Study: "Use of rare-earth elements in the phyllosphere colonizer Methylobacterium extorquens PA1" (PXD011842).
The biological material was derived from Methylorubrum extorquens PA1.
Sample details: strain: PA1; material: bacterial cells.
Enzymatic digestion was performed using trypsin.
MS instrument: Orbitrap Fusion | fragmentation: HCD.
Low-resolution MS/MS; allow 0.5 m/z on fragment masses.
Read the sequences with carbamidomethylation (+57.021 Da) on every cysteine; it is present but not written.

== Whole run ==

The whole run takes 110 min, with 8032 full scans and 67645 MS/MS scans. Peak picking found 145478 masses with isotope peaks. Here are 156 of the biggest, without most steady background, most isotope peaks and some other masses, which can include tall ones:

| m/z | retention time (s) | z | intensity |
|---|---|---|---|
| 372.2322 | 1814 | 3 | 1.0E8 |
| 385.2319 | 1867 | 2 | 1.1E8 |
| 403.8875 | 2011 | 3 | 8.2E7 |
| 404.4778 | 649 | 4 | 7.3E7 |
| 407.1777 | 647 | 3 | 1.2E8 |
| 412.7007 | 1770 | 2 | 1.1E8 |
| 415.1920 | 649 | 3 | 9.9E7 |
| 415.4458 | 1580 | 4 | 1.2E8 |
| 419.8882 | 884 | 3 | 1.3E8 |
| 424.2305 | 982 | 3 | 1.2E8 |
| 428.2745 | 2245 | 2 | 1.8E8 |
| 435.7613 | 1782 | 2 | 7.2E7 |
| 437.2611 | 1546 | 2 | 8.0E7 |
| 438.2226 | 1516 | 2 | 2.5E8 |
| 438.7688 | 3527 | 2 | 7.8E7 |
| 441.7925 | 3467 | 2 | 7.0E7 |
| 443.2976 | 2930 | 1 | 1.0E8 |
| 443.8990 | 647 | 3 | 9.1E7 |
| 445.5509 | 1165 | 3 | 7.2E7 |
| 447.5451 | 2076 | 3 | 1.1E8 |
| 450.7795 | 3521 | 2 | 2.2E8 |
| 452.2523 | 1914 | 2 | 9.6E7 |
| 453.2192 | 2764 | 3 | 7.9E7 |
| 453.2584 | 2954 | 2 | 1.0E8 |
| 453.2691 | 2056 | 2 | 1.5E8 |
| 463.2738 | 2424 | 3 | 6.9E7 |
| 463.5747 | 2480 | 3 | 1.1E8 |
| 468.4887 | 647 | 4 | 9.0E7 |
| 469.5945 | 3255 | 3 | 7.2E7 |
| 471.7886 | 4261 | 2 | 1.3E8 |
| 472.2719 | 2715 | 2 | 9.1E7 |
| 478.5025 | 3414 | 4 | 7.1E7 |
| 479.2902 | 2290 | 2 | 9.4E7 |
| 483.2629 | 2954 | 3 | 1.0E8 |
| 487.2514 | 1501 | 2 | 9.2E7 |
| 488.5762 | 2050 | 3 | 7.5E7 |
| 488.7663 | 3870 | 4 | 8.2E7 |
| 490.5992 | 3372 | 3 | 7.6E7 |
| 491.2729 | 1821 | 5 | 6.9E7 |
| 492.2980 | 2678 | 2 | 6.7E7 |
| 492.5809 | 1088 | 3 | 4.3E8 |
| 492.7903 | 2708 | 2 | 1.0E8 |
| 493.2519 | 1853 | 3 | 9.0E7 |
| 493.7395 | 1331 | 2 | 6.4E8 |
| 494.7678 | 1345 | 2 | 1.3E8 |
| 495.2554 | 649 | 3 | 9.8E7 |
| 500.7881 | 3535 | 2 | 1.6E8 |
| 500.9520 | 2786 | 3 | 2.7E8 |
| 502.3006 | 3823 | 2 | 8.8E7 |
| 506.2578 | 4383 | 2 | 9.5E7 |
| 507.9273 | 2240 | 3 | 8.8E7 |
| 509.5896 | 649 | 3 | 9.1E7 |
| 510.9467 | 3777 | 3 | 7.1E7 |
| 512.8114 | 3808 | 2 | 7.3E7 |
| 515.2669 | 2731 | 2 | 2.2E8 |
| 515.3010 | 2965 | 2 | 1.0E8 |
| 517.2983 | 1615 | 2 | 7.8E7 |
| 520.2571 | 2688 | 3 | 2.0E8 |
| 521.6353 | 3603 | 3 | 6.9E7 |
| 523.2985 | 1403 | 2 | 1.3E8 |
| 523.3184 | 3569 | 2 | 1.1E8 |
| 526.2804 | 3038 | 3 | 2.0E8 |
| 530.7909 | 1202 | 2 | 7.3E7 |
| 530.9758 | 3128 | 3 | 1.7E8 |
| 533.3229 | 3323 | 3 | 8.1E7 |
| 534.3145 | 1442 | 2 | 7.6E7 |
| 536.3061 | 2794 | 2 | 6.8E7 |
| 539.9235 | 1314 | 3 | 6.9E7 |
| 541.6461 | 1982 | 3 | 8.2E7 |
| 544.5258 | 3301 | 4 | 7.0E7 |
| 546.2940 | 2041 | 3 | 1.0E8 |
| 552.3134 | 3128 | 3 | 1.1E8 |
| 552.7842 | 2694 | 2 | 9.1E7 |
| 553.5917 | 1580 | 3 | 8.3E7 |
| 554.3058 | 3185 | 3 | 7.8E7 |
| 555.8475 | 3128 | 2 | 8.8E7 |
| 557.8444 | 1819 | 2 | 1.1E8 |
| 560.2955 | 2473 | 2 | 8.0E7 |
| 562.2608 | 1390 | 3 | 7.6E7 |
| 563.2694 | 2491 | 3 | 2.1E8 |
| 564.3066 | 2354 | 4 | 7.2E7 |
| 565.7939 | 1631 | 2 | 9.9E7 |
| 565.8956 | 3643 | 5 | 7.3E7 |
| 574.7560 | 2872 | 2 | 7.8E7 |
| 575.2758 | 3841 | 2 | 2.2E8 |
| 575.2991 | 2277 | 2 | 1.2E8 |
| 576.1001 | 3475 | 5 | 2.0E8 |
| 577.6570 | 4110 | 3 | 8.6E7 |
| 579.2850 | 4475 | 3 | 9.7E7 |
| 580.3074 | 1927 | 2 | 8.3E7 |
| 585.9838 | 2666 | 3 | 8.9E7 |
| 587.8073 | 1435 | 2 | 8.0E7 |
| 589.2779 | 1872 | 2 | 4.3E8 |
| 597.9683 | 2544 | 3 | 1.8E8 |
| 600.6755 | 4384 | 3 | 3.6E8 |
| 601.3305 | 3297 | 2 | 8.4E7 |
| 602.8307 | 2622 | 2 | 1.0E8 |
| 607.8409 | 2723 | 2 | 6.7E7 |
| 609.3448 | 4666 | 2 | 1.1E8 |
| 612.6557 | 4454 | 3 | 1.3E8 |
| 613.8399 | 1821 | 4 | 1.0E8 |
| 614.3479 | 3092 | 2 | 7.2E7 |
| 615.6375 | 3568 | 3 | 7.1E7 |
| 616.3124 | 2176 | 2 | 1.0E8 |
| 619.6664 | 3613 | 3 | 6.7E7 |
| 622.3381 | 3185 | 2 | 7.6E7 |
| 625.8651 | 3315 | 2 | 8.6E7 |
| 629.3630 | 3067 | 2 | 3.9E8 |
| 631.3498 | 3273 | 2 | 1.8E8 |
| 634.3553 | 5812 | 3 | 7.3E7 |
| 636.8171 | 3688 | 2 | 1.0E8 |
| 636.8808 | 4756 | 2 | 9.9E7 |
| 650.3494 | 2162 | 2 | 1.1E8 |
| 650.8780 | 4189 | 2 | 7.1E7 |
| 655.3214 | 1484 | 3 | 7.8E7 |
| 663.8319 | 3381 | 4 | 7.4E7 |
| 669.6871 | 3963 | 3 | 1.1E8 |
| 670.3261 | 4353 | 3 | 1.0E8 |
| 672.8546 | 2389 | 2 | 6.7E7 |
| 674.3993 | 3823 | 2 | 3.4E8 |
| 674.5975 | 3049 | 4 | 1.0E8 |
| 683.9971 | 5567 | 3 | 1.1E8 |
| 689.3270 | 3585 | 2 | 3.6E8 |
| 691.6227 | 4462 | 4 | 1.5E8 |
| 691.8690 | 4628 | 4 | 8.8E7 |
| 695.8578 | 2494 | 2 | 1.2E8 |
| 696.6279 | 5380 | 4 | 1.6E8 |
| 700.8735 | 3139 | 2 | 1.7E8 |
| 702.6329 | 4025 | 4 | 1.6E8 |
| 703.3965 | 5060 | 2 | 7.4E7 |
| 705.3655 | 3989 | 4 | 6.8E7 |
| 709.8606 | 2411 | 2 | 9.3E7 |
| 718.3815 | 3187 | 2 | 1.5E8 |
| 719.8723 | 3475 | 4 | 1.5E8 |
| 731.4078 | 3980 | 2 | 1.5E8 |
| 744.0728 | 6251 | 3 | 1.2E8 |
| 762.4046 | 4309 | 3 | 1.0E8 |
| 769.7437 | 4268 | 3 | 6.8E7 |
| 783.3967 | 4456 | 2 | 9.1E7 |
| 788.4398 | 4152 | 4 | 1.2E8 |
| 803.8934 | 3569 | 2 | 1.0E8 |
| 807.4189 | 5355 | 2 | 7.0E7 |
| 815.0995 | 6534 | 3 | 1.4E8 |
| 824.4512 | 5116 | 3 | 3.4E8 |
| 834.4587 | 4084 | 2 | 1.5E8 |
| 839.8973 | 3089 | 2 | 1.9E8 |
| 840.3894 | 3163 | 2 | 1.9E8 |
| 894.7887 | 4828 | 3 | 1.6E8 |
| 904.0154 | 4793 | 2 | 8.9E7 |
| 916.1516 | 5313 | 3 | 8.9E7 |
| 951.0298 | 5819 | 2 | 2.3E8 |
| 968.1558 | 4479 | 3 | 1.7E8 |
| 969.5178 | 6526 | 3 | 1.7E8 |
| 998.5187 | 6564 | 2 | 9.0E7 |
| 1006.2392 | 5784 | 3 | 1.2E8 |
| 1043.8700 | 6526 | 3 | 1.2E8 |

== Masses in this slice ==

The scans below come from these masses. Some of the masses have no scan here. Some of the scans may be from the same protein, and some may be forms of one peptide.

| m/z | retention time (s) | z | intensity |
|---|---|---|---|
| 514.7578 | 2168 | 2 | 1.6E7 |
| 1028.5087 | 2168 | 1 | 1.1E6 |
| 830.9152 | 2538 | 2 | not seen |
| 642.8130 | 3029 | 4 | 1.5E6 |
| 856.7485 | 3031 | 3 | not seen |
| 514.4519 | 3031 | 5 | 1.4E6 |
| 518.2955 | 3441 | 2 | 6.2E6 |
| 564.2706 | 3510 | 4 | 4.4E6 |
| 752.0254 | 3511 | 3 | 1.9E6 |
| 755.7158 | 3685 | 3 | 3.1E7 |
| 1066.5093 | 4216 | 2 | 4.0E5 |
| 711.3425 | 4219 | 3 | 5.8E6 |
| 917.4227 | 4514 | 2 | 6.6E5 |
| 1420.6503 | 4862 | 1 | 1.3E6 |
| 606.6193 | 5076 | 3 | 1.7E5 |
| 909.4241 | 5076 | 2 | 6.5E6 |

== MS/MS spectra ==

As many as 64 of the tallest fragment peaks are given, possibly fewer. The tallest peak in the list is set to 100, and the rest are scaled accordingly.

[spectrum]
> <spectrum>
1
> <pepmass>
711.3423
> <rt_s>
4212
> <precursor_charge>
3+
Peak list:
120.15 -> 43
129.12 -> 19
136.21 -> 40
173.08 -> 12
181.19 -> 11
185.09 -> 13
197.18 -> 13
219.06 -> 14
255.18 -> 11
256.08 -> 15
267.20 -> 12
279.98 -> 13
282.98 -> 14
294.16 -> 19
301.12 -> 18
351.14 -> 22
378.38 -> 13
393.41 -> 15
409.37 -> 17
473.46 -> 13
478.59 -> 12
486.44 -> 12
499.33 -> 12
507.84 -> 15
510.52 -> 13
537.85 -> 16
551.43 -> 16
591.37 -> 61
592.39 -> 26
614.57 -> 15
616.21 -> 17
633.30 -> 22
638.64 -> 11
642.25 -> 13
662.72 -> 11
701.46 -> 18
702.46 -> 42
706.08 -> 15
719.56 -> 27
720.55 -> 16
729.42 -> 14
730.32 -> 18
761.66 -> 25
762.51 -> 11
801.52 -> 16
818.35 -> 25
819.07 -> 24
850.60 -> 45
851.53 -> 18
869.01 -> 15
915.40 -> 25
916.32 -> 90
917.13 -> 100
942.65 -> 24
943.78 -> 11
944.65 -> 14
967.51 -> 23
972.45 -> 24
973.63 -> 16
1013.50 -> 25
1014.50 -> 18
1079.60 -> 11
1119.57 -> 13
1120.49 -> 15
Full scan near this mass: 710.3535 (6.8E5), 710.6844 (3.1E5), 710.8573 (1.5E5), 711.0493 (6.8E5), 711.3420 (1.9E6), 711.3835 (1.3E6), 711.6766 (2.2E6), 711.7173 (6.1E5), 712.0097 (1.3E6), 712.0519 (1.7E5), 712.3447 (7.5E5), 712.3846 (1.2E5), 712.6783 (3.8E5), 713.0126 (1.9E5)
Fragment ions:
y2+ +FK 294.16
y3+ +V 393.41
y3++ 197.18
y5+ +PT 591.37
y6+ +Q 719.56
y7+ +M 850.60
y8+ +Y 1013.50
y12++ 702.46
b6+ 616.21
b7+ +L 729.42
b9+ +AD 915.40
b10+ +G 972.45
b11+ +F 1119.57
b12++ +Y 642.25
y1-H2O+ 129.12
b11-H2O++ 551.43
Imm-F 120.15
Imm-Y 136.21
y5+ M+1 592.39
y6+ M+1 720.55
y7+ M+1 851.53
b10+ M+1 973.63
y8+ M+1 1014.50
Call: GTREGDLADGFYMQPTVFK
Est. probability: 99%
Protein: Aldehyde dehydrogenase (aldA, A0A1S1P1Q5, Methylorubrum extorquens)

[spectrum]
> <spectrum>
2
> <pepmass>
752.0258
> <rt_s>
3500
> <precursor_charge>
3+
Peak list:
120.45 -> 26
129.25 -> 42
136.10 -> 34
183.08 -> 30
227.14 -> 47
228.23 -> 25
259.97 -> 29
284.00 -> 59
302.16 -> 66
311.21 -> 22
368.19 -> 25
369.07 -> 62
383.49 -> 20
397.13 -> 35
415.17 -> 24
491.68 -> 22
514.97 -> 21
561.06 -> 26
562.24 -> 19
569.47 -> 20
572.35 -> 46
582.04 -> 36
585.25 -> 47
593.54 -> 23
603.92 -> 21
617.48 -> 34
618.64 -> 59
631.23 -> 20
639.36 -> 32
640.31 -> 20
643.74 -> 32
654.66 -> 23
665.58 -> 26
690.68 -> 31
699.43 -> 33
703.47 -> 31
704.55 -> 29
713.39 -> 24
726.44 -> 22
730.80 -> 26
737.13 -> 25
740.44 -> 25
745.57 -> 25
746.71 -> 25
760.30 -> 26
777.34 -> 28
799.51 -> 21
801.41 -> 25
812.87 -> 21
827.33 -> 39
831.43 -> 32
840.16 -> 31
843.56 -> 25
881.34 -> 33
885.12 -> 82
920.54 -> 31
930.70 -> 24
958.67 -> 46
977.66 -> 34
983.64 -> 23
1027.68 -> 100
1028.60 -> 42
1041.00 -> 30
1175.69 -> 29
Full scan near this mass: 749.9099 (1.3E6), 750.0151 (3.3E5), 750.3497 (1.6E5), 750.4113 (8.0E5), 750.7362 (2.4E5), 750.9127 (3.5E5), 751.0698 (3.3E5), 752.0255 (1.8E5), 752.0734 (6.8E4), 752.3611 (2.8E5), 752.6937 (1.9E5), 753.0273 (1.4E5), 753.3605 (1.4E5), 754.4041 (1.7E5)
Fragment ions:
y8+ 930.70
y9+ +P 1027.68
y11++ +MQ 643.74
y15++ 885.12
y16++ +A 920.54
b3+ +EGD 302.16
b4+ +L 415.17
b18+++ 665.58
b19+++ +N 703.47
y10-H2O++ 569.47
b4-H2O+ 397.13
a8+ 777.34
b13++ or y6-NH3+ 713.39
y14++ or b15-H2O++ 827.33
Imm-Y 136.10
y9+ M+1 1028.60
Call: EGDLADGFYMQPTVFKGHNK
Est. probability: 90%
Protein: Aldehyde dehydrogenase (aldA, A0A1S1P1Q5, Methylorubrum extorquens)

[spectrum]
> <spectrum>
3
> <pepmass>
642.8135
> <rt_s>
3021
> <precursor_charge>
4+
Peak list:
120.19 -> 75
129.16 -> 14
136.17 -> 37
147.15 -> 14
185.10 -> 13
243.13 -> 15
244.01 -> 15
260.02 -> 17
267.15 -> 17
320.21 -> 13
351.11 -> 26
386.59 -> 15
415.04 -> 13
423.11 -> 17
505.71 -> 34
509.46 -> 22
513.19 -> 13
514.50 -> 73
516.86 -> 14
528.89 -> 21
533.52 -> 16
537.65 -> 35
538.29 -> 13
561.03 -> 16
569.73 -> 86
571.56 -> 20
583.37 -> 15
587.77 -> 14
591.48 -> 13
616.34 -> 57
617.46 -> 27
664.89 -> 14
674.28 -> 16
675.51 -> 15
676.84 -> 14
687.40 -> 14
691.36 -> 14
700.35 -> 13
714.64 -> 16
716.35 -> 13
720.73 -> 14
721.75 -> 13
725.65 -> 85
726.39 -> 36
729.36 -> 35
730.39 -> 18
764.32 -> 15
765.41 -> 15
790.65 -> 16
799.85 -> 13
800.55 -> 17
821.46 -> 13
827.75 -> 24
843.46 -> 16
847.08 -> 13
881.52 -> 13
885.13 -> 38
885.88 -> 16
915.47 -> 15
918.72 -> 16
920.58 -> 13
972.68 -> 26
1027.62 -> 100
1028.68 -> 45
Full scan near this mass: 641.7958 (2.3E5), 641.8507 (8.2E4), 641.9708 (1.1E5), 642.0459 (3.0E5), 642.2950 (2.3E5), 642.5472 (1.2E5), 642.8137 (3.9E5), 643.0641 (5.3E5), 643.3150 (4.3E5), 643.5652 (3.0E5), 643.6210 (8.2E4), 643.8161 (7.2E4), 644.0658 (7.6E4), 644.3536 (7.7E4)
Relative to scan 2, the neutral mass is about 314.17 Da heavier. The peaks in common include scan 2's y9+ and y15++. Moved by the same mass: scan 2's b3+ to 616.34 (b6+ here), b4+ to 729.36 (b7+ here).
Fragment ions:
y1+ +K 147.15
y5+ 583.37
y9+ 1027.62
y9++ 514.50
y12++ +YMQ 725.65
y14++ +GF 827.75
y15++ +D 885.13
b6+ 616.34
b7+ +L 729.36
b8+ +A 800.55
b9+ +D 915.47
b10+ +G 972.68
y1-H2O+ 129.16
y2-H2O+ 243.13
Imm-F 120.19
Imm-Y 136.17
b6+ M+1 617.46
y9+ M+1 1028.68
Call: GTREGDLADGFYMQPTVFKGHNK
Est. probability: 99%
Protein: Aldehyde dehydrogenase (aldA, A0A1S1P1Q5, Methylorubrum extorquens)

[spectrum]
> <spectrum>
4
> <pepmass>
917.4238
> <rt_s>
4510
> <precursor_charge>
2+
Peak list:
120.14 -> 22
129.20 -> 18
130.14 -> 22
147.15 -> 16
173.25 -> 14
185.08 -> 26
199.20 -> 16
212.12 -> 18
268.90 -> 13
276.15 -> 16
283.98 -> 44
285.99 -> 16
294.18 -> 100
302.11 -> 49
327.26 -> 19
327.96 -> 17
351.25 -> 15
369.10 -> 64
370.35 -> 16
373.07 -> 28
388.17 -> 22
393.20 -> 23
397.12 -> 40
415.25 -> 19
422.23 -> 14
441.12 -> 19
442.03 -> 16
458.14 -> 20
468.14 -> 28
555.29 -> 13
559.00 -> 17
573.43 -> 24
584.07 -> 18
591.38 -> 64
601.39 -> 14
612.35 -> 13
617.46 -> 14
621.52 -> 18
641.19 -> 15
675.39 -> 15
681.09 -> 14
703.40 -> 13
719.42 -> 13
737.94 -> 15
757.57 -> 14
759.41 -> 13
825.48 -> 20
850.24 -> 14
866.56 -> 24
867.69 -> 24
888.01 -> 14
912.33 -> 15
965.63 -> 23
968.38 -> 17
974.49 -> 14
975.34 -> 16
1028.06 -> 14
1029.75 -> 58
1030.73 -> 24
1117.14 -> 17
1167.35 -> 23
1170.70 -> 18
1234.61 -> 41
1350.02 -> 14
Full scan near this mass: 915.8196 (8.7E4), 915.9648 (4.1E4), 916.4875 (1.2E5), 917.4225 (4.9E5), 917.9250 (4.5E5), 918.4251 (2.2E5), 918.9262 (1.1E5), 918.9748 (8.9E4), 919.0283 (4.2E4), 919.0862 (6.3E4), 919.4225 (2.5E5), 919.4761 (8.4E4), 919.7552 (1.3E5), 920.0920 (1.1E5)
Relative to scan 1, the neutral mass is about 298.17 Da lighter. The peaks in common include scan 1's y2+, y3+, y5+ and y6+.
Fragment ions:
y1+ +K 147.15
y2+ +F 294.18
y3+ +V 393.20
y5+ +PT 591.38
y6+ +Q 719.42
y7+ +M[Oxidation] 866.56
y8+ +Y 1029.75
y10++ +GF 617.46
b3+ +EGD 302.11
b4+ +L 415.25
b6+ +AD 601.39
b9+ +GFY 968.38
y1-H2O+ 129.20
y1-NH3+ 130.14
y2-H2O+ 276.15
b3-H2O+ 283.98
b4-H2O+ 397.12
b5-H2O+ 468.14
Imm-F 120.14
y8+ M+1 1030.73
Call: EGDLADGFYM[Oxidation]QPTVFK
Est. probability: 99%
Protein: Aldehyde dehydrogenase (aldA, A0A1S1P1Q5, Methylorubrum extorquens)

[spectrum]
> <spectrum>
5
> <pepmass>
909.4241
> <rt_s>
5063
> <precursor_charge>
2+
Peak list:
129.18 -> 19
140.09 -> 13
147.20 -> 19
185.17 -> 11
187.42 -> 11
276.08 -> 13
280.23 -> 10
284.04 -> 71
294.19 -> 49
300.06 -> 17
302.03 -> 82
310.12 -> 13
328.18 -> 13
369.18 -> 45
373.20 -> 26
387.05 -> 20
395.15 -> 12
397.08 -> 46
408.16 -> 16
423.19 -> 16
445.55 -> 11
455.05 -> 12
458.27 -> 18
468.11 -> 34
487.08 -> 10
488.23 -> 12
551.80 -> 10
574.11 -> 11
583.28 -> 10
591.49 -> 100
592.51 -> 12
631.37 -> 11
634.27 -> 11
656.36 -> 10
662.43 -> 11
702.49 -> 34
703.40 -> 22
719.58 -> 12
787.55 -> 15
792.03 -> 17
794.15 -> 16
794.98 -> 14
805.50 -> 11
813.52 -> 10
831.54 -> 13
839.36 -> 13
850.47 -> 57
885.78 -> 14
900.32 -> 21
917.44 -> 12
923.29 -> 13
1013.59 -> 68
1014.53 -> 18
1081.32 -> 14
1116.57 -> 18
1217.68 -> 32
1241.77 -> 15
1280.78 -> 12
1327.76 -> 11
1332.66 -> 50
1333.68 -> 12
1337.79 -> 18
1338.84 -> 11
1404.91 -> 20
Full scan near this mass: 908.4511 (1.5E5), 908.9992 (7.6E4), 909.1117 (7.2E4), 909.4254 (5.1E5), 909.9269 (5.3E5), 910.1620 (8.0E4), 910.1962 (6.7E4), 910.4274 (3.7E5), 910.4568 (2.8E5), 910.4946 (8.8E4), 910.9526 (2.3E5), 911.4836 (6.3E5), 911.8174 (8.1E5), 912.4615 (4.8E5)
Compared with scan 4, this peptide measures about 16.00 Da lighter. The peaks in common include that scan's b3+, y1+, y2+, y5+ and y6+. Moved by the same mass: scan 4's y7+ to 850.47, y8+ to 1013.59.
Fragment ions:
y1+ +K 147.20
y2+ +F 294.19
y5+ +PTV 591.49
y6+ +Q 719.58
y7+ +M 850.47
y8+ +Y 1013.59
y10+ +GF 1217.68
y11+ +D 1332.66
y12++ +A 702.49
b3+ +EGD 302.03
b8+ 805.50
y1-H2O+ 129.18
b6-H2O+ 583.28
a5+ 458.27
precursor-H2O++ 900.32
y5+ M+1 592.51
y8+ M+1 1014.53
y11+ M+1 1333.68
Call: EGDLADGFYMQPTVFK
Est. probability: 99%
Protein: Aldehyde dehydrogenase (aldA, A0A1S1P1Q5, Methylorubrum extorquens)

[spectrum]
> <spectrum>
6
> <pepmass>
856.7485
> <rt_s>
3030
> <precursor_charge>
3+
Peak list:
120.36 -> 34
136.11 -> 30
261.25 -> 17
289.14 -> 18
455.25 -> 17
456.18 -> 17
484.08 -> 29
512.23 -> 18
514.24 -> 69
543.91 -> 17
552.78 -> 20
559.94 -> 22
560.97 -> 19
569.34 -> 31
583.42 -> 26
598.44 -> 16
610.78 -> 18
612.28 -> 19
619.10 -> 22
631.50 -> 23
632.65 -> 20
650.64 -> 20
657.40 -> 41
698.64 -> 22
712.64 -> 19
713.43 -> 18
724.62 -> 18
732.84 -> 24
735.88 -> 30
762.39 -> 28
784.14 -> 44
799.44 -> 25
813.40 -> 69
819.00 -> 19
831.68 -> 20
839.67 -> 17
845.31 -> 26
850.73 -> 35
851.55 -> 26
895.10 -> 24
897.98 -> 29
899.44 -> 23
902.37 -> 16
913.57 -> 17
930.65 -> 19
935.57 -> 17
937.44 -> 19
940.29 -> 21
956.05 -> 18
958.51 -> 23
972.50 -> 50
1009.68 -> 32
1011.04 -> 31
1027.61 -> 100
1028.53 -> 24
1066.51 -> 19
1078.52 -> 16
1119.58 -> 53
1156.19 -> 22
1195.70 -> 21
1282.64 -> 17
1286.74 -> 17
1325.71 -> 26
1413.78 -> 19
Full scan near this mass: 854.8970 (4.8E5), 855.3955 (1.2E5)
The same neutral mass as scan 3, in a different charge state and at about the same time. The peaks in common include scan 3's b10+, y5+, y9+ and y9++.
Fragment ions:
y2+ +NK 261.25
y4+ +GH 455.25
y5+ +K 583.42
y8+ +TVF 930.65
y9+ +P 1027.61
y9++ 514.24
y11+ +MQ 1286.74
b10+ 972.50
b11+ +F 1119.58
b12+ +Y 1282.64
b13+ +M 1413.78
b20+++ 724.62
y8-NH3+ 913.57
b6-H2O+ 598.44
b14-H2O++ 762.39
y12+++ or b5-NH3+ 484.08
precursor-H2O+++ 850.73
Imm-F 120.36
Imm-Y 136.11
y9+ M+1 1028.53
Call: GTREGDLADGFYMQPTVFKGHNK
Est. probability: 90%
Protein: Aldehyde dehydrogenase (aldA, A0A1S1P1Q5, Methylorubrum extorquens)

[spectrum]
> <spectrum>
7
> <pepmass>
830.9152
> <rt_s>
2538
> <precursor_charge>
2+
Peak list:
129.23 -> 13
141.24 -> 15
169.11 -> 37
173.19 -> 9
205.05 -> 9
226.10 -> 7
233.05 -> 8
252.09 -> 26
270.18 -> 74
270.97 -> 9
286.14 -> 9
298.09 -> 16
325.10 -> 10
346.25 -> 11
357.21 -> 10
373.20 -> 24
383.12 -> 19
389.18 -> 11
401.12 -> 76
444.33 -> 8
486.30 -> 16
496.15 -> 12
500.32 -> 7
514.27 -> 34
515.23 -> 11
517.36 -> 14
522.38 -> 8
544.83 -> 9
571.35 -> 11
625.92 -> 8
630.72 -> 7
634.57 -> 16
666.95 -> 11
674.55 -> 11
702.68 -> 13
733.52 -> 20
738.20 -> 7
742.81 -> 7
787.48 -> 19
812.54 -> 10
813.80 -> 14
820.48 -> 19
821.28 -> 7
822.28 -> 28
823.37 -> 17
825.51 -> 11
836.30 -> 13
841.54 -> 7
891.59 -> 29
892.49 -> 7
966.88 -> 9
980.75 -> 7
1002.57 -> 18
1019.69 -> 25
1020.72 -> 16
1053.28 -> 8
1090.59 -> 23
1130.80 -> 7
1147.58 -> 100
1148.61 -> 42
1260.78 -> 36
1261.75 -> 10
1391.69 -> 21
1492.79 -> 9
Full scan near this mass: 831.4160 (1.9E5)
Fragment ions:
y3+ +LEK 389.18
y4+ +Q 517.36
y6+ +SE 733.52
y7+ +S 820.48
y8+ +A 891.59
y9+ +Q 1019.69
y10+ +A 1090.59
y11+ +G 1147.58
y12+ +I 1260.78
y12++ 630.72
y13+ +M 1391.69
y14+ +T 1492.79
b2+ +PA 169.11
b3+ +T 270.18
b4+ +M 401.12
b5+ +I 514.27
b6+ +G 571.35
b9+ +AQA 841.54
y1-H2O+ 129.23
y4-NH3+ 500.32
y9-NH3+ 1002.57
b3-H2O+ 252.09
b4-H2O+ 383.12
a2+ 141.24
a4+ 373.20
a5+ 486.30
precursor-H2O++ 822.28
b5+ M+1 515.23
y8+ M+1 892.49
y9+ M+1 1020.72
y11+ M+1 1148.61
y12+ M+1 1261.75
Call: PATMIGAQASSEQLEK
Est. probability: 99%
Protein: Aldehyde dehydrogenase (aldA, A0A1S1P1Q5, Methylorubrum extorquens)

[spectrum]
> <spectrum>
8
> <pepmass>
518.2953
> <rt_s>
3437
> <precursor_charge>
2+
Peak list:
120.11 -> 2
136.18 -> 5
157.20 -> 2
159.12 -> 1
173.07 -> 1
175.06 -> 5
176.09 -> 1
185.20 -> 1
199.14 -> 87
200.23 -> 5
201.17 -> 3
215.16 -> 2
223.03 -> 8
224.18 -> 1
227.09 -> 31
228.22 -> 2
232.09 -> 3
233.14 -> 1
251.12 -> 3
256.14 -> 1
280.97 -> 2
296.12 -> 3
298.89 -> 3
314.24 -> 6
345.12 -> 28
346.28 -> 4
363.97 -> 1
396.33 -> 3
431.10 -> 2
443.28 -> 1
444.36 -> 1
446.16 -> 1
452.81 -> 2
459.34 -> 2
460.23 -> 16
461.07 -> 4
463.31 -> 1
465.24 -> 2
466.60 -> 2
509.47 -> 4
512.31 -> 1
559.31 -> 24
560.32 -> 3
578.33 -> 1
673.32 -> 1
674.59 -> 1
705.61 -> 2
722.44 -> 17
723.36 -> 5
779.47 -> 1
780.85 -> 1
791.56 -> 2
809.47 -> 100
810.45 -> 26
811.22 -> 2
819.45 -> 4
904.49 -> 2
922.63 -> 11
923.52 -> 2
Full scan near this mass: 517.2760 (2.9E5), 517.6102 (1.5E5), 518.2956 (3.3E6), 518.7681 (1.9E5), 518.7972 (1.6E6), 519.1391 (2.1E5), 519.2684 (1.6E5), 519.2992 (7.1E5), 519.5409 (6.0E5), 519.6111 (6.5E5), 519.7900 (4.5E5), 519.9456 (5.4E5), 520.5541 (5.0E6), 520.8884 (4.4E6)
Fragment ions:
y1+ +R 175.06
y2+ +G 232.09
y3+ +I 345.12
y4+ +D 460.23
y5+ +V 559.31
y6+ +Y 722.44
y7+ +S 809.47
y8+ +L 922.63
b2+ +IL 227.09
b3+ +S 314.24
y2-NH3+ 215.16
y7-H2O+ 791.56
y7-H2O++ 396.33
y8-H2O++ 452.81
b3-H2O+ 296.12
a2+ 199.14
precursor-H2O++ 509.47
Imm-Y 136.18
y4+ M+1 461.07
y5+ M+1 560.32
y6+ M+1 723.36
y7+ M+1 810.45
y8+ M+1 923.52
Call: ILSYVDIGR
Est. probability: 99%
Protein: Aldehyde dehydrogenase (aldA, A0A1S1P1Q5, Methylorubrum extorquens)

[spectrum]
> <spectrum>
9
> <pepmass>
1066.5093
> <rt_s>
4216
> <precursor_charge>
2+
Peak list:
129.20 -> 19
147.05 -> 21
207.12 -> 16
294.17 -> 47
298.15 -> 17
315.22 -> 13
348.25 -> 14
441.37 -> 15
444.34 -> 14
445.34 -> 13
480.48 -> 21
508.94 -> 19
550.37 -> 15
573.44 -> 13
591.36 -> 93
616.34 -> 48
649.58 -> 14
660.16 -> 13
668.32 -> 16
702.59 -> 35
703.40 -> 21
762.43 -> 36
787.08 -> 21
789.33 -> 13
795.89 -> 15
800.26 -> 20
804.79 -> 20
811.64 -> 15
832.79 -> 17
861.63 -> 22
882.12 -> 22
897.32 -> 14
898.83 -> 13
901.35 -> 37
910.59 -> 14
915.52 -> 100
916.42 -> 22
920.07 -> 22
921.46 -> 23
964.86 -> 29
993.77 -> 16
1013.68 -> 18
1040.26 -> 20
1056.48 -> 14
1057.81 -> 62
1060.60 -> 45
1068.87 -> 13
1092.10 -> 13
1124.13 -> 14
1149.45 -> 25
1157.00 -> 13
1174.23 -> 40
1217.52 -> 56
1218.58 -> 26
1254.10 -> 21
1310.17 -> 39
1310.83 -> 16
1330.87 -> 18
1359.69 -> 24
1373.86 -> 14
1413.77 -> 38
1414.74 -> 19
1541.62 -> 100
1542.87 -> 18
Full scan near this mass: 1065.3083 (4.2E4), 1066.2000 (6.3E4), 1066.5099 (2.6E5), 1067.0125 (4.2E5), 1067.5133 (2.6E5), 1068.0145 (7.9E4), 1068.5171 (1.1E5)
The same neutral mass as scan 1, at another charge and at about the same time. Shared peaks include scan 1's b6+, b9+, y2+, y5+, y8+ and y12++.
Fragment ions:
y1+ +K 147.05
y2+ +F 294.17
y5+ +PTV 591.36
y8+ +YMQ 1013.68
y10+ +GF 1217.52
y12++ +AD 702.59
b3+ +GTR 315.22
b4+ +E 444.34
b6+ +GD 616.34
b8+ +LA 800.26
b9+ +D 915.52
b13+ 1413.77
b14+ +Q 1541.62
b17++ +PTV 920.07
y1-H2O+ 129.20
b3-NH3+ 298.15
b9-H2O+ 897.32
precursor-H2O++ 1057.81
b9+ M+1 916.42
y10+ M+1 1218.58
b13+ M+1 1414.74
Call: GTREGDLADGFYMQPTVFK
Est. probability: 99%
Protein: Aldehyde dehydrogenase (aldA, A0A1S1P1Q5, Methylorubrum extorquens)

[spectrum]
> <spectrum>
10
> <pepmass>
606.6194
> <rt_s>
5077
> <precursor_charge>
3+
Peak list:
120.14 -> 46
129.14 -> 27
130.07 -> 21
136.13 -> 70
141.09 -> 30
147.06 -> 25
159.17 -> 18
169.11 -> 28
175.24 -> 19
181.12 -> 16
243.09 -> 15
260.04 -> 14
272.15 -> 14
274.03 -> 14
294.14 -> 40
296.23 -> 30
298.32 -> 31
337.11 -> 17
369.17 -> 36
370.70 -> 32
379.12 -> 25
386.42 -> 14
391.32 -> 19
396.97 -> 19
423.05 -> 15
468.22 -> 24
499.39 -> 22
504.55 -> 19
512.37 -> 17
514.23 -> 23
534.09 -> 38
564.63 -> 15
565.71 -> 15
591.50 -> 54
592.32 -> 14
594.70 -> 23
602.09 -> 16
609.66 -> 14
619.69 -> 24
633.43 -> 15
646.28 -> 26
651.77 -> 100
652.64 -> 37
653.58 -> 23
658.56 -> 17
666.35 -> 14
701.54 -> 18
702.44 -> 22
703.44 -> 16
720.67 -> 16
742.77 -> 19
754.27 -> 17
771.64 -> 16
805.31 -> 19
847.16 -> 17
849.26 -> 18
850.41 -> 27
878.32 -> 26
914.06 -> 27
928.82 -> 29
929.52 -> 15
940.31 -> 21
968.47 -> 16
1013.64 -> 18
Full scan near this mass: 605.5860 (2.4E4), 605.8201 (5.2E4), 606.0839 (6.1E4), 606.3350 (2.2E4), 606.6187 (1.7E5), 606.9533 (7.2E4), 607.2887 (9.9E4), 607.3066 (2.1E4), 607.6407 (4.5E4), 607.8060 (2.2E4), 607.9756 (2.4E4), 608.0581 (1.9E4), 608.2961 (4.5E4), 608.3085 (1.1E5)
Same neutral mass as scan 5, in a different charge state and at about the same time. The peaks in common include that scan's b8+, y1+, y2+, y5+, y7+ and y8+.
Fragment ions:
y1+ +K 147.06
y2+ +F 294.14
y5+ +PTV 591.50
y5++ 296.23
y7+ +MQ 850.41
y8+ +Y 1013.64
y10++ +GF 609.66
b8+ 805.31
b9+ +Y 968.47
y1-H2O+ 129.14
b2-H2O+ 169.11
b5-H2O+ 468.22
a3+ 274.03
y12++ or y6-NH3+ 702.44
Imm-F 120.14
Imm-Y 136.13
y5+ M+1 592.32
Call: EGDLADGFYMQPTVFK
Est. probability: 99%
Protein: Aldehyde dehydrogenase (aldA, A0A1S1P1Q5, Methylorubrum extorquens)

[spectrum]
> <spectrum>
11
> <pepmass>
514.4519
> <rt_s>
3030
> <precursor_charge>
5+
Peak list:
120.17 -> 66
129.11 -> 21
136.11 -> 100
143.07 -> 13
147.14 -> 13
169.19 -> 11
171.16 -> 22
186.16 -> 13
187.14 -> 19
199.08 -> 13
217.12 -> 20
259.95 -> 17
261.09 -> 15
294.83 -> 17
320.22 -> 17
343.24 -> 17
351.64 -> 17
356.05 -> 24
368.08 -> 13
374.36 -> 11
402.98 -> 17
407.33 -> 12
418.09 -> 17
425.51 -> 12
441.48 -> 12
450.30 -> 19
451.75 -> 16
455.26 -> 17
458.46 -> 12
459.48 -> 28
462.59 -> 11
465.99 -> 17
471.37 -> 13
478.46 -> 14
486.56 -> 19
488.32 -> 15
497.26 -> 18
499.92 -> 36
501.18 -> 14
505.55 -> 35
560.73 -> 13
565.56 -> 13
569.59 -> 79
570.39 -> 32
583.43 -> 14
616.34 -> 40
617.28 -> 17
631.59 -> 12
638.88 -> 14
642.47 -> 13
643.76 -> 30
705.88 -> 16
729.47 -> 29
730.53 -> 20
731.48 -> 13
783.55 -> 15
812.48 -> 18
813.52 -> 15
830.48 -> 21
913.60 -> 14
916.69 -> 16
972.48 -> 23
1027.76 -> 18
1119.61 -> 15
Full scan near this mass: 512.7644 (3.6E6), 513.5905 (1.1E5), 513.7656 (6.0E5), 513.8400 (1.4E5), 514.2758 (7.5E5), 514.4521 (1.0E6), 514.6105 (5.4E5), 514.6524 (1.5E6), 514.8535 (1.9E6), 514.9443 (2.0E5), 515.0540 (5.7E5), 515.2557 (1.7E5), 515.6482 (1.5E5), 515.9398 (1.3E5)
Same neutral mass as scan 6, at another charge and at about the same time. The peaks in common include scan 6's b10+, b11+, y4+, y5+ and y9+.
Fragment ions:
y1+ +K 147.14
y4+ +GHN 455.26
y5+ +K 583.43
y6+ +F 730.53
y8++ +TV 465.99
y9+ +P 1027.76
b6+ 616.34
b7+ +L 729.47
b9++ +AD 458.46
b10+ +G 972.48
b11+ +F 1119.61
y8-NH3+ 913.60
Imm-F 120.17
Imm-Y 136.11
b6+ M+1 617.28
Call: GTREGDLADGFYMQPTVFKGHNK
Est. probability: 99%
Protein: Aldehyde dehydrogenase (aldA, A0A1S1P1Q5, Methylorubrum extorquens)

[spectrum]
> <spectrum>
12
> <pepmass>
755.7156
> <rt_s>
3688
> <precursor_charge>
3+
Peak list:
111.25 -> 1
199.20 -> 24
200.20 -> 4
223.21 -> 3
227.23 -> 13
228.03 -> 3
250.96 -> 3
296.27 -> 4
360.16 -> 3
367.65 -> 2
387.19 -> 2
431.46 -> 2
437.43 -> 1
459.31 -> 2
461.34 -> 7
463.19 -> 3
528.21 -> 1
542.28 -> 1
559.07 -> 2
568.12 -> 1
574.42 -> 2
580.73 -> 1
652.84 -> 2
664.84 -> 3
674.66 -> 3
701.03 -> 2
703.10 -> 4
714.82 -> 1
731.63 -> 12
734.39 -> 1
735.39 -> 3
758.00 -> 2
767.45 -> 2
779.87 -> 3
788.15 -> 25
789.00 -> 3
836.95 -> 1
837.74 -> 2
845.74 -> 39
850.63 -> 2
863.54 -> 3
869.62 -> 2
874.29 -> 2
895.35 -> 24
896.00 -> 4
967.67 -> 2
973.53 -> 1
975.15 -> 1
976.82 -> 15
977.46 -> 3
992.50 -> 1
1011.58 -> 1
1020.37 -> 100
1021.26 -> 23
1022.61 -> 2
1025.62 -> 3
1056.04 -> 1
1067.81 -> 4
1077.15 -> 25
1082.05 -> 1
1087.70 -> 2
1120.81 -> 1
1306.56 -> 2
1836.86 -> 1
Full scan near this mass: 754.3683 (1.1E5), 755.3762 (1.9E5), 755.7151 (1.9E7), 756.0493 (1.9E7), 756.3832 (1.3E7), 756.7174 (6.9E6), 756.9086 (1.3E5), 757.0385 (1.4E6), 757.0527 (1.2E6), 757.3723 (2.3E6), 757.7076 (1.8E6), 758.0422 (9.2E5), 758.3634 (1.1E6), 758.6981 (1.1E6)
Fragment ions:
y4+ 360.16
y5+ +T 461.34
y7++ +CL 367.65
y8+ +E 863.54
y13++ 703.10
y14++ +G 731.63
y15++ +I 788.15
y16++ +D 845.74
y17++ +V 895.35
y18++ +Y 976.82
y19++ +S 1020.37
b2+ +IL 227.23
y20-H2O++ 1067.81
b3-H2O+ 296.27
b4-H2O+ 459.31
a2+ 199.20
Call: ILSYVDIGRQEGAECLTGGAR
Est. probability: 99%
Protein: Aldehyde dehydrogenase (aldA, A0A1S1P1Q5, Methylorubrum extorquens)

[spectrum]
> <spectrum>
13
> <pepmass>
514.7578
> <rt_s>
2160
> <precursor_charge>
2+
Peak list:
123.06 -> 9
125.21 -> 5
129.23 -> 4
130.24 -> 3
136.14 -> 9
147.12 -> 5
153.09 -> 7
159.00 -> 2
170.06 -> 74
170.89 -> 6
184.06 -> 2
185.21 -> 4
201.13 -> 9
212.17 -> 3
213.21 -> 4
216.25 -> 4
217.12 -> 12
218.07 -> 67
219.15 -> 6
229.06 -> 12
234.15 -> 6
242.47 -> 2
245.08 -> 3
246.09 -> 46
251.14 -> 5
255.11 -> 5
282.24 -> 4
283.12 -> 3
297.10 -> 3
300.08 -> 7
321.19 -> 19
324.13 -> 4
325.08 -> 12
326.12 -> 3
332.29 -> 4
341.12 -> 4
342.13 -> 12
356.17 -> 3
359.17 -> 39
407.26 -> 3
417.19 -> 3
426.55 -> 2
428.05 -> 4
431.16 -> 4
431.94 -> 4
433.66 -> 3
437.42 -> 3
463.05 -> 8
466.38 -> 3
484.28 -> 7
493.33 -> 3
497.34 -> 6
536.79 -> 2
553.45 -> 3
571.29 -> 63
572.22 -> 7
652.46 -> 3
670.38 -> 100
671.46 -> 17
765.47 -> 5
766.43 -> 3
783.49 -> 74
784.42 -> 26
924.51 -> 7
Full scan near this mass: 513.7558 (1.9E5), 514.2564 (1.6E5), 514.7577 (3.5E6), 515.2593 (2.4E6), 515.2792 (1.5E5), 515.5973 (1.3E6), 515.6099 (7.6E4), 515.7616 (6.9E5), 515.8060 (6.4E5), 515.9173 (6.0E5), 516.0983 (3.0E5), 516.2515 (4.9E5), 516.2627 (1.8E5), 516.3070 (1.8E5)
Fragment ions:
y1+ +K 147.12
y2+ +S 234.15
y3+ +S 321.19
y4+ +Y 484.28
y5+ +S 571.29
y6+ +V 670.38
y7+ +L 783.49
b2+ +NM 246.09
b3+ +L 359.17
y2-NH3+ 217.12
y7-H2O+ 765.47
b2-NH3+ 229.06
b3-H2O+ 341.12
b3-NH3+ 342.13
a2+ 218.07
Imm-Y 136.14
y5+ M+1 572.22
y6+ M+1 671.46
y7+ M+1 784.42
Call: NMLVSYSSK
Est. probability: 99%
Protein: Aldehyde dehydrogenase (aldA, A0A1S1P1Q5, Methylorubrum extorquens)

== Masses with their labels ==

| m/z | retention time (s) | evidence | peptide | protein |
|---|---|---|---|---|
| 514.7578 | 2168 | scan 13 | NMLVSYSSK | aldA |
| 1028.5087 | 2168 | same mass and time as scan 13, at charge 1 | NMLVSYSSK | aldA |
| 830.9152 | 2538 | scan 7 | PATMIGAQASSEQLEK | aldA |
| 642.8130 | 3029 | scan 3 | GTREGDLADGFYMQPTVFKGHNK | aldA |
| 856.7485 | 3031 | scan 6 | GTREGDLADGFYMQPTVFKGHNK | aldA |
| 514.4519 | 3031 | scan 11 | GTREGDLADGFYMQPTVFKGHNK | aldA |
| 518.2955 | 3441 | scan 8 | ILSYVDIGR | aldA |
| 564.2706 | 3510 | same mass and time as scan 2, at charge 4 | EGDLADGFYMQPTVFKGHNK | aldA |
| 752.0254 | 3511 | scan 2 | EGDLADGFYMQPTVFKGHNK | aldA |
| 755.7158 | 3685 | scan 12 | ILSYVDIGRQEGAECLTGGAR | aldA |
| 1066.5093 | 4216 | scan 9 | GTREGDLADGFYMQPTVFK | aldA |
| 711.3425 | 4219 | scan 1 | GTREGDLADGFYMQPTVFK | aldA |
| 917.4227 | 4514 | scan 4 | EGDLADGFYM[Oxidation]QPTVFK | aldA |
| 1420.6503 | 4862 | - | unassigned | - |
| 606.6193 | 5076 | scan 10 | EGDLADGFYMQPTVFK | aldA |
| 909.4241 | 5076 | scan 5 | EGDLADGFYMQPTVFK | aldA |

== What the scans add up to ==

- Scans 1, 2, 3, 4, 5, 6, 7, 8, 9, 10, 11, 12 and 13: 8 peptides of Aldehyde dehydrogenase (aldA, A0A1S1P1Q5, Methylorubrum extorquens). These scans cover residues 337-396 and 494-502 of its 507 residues.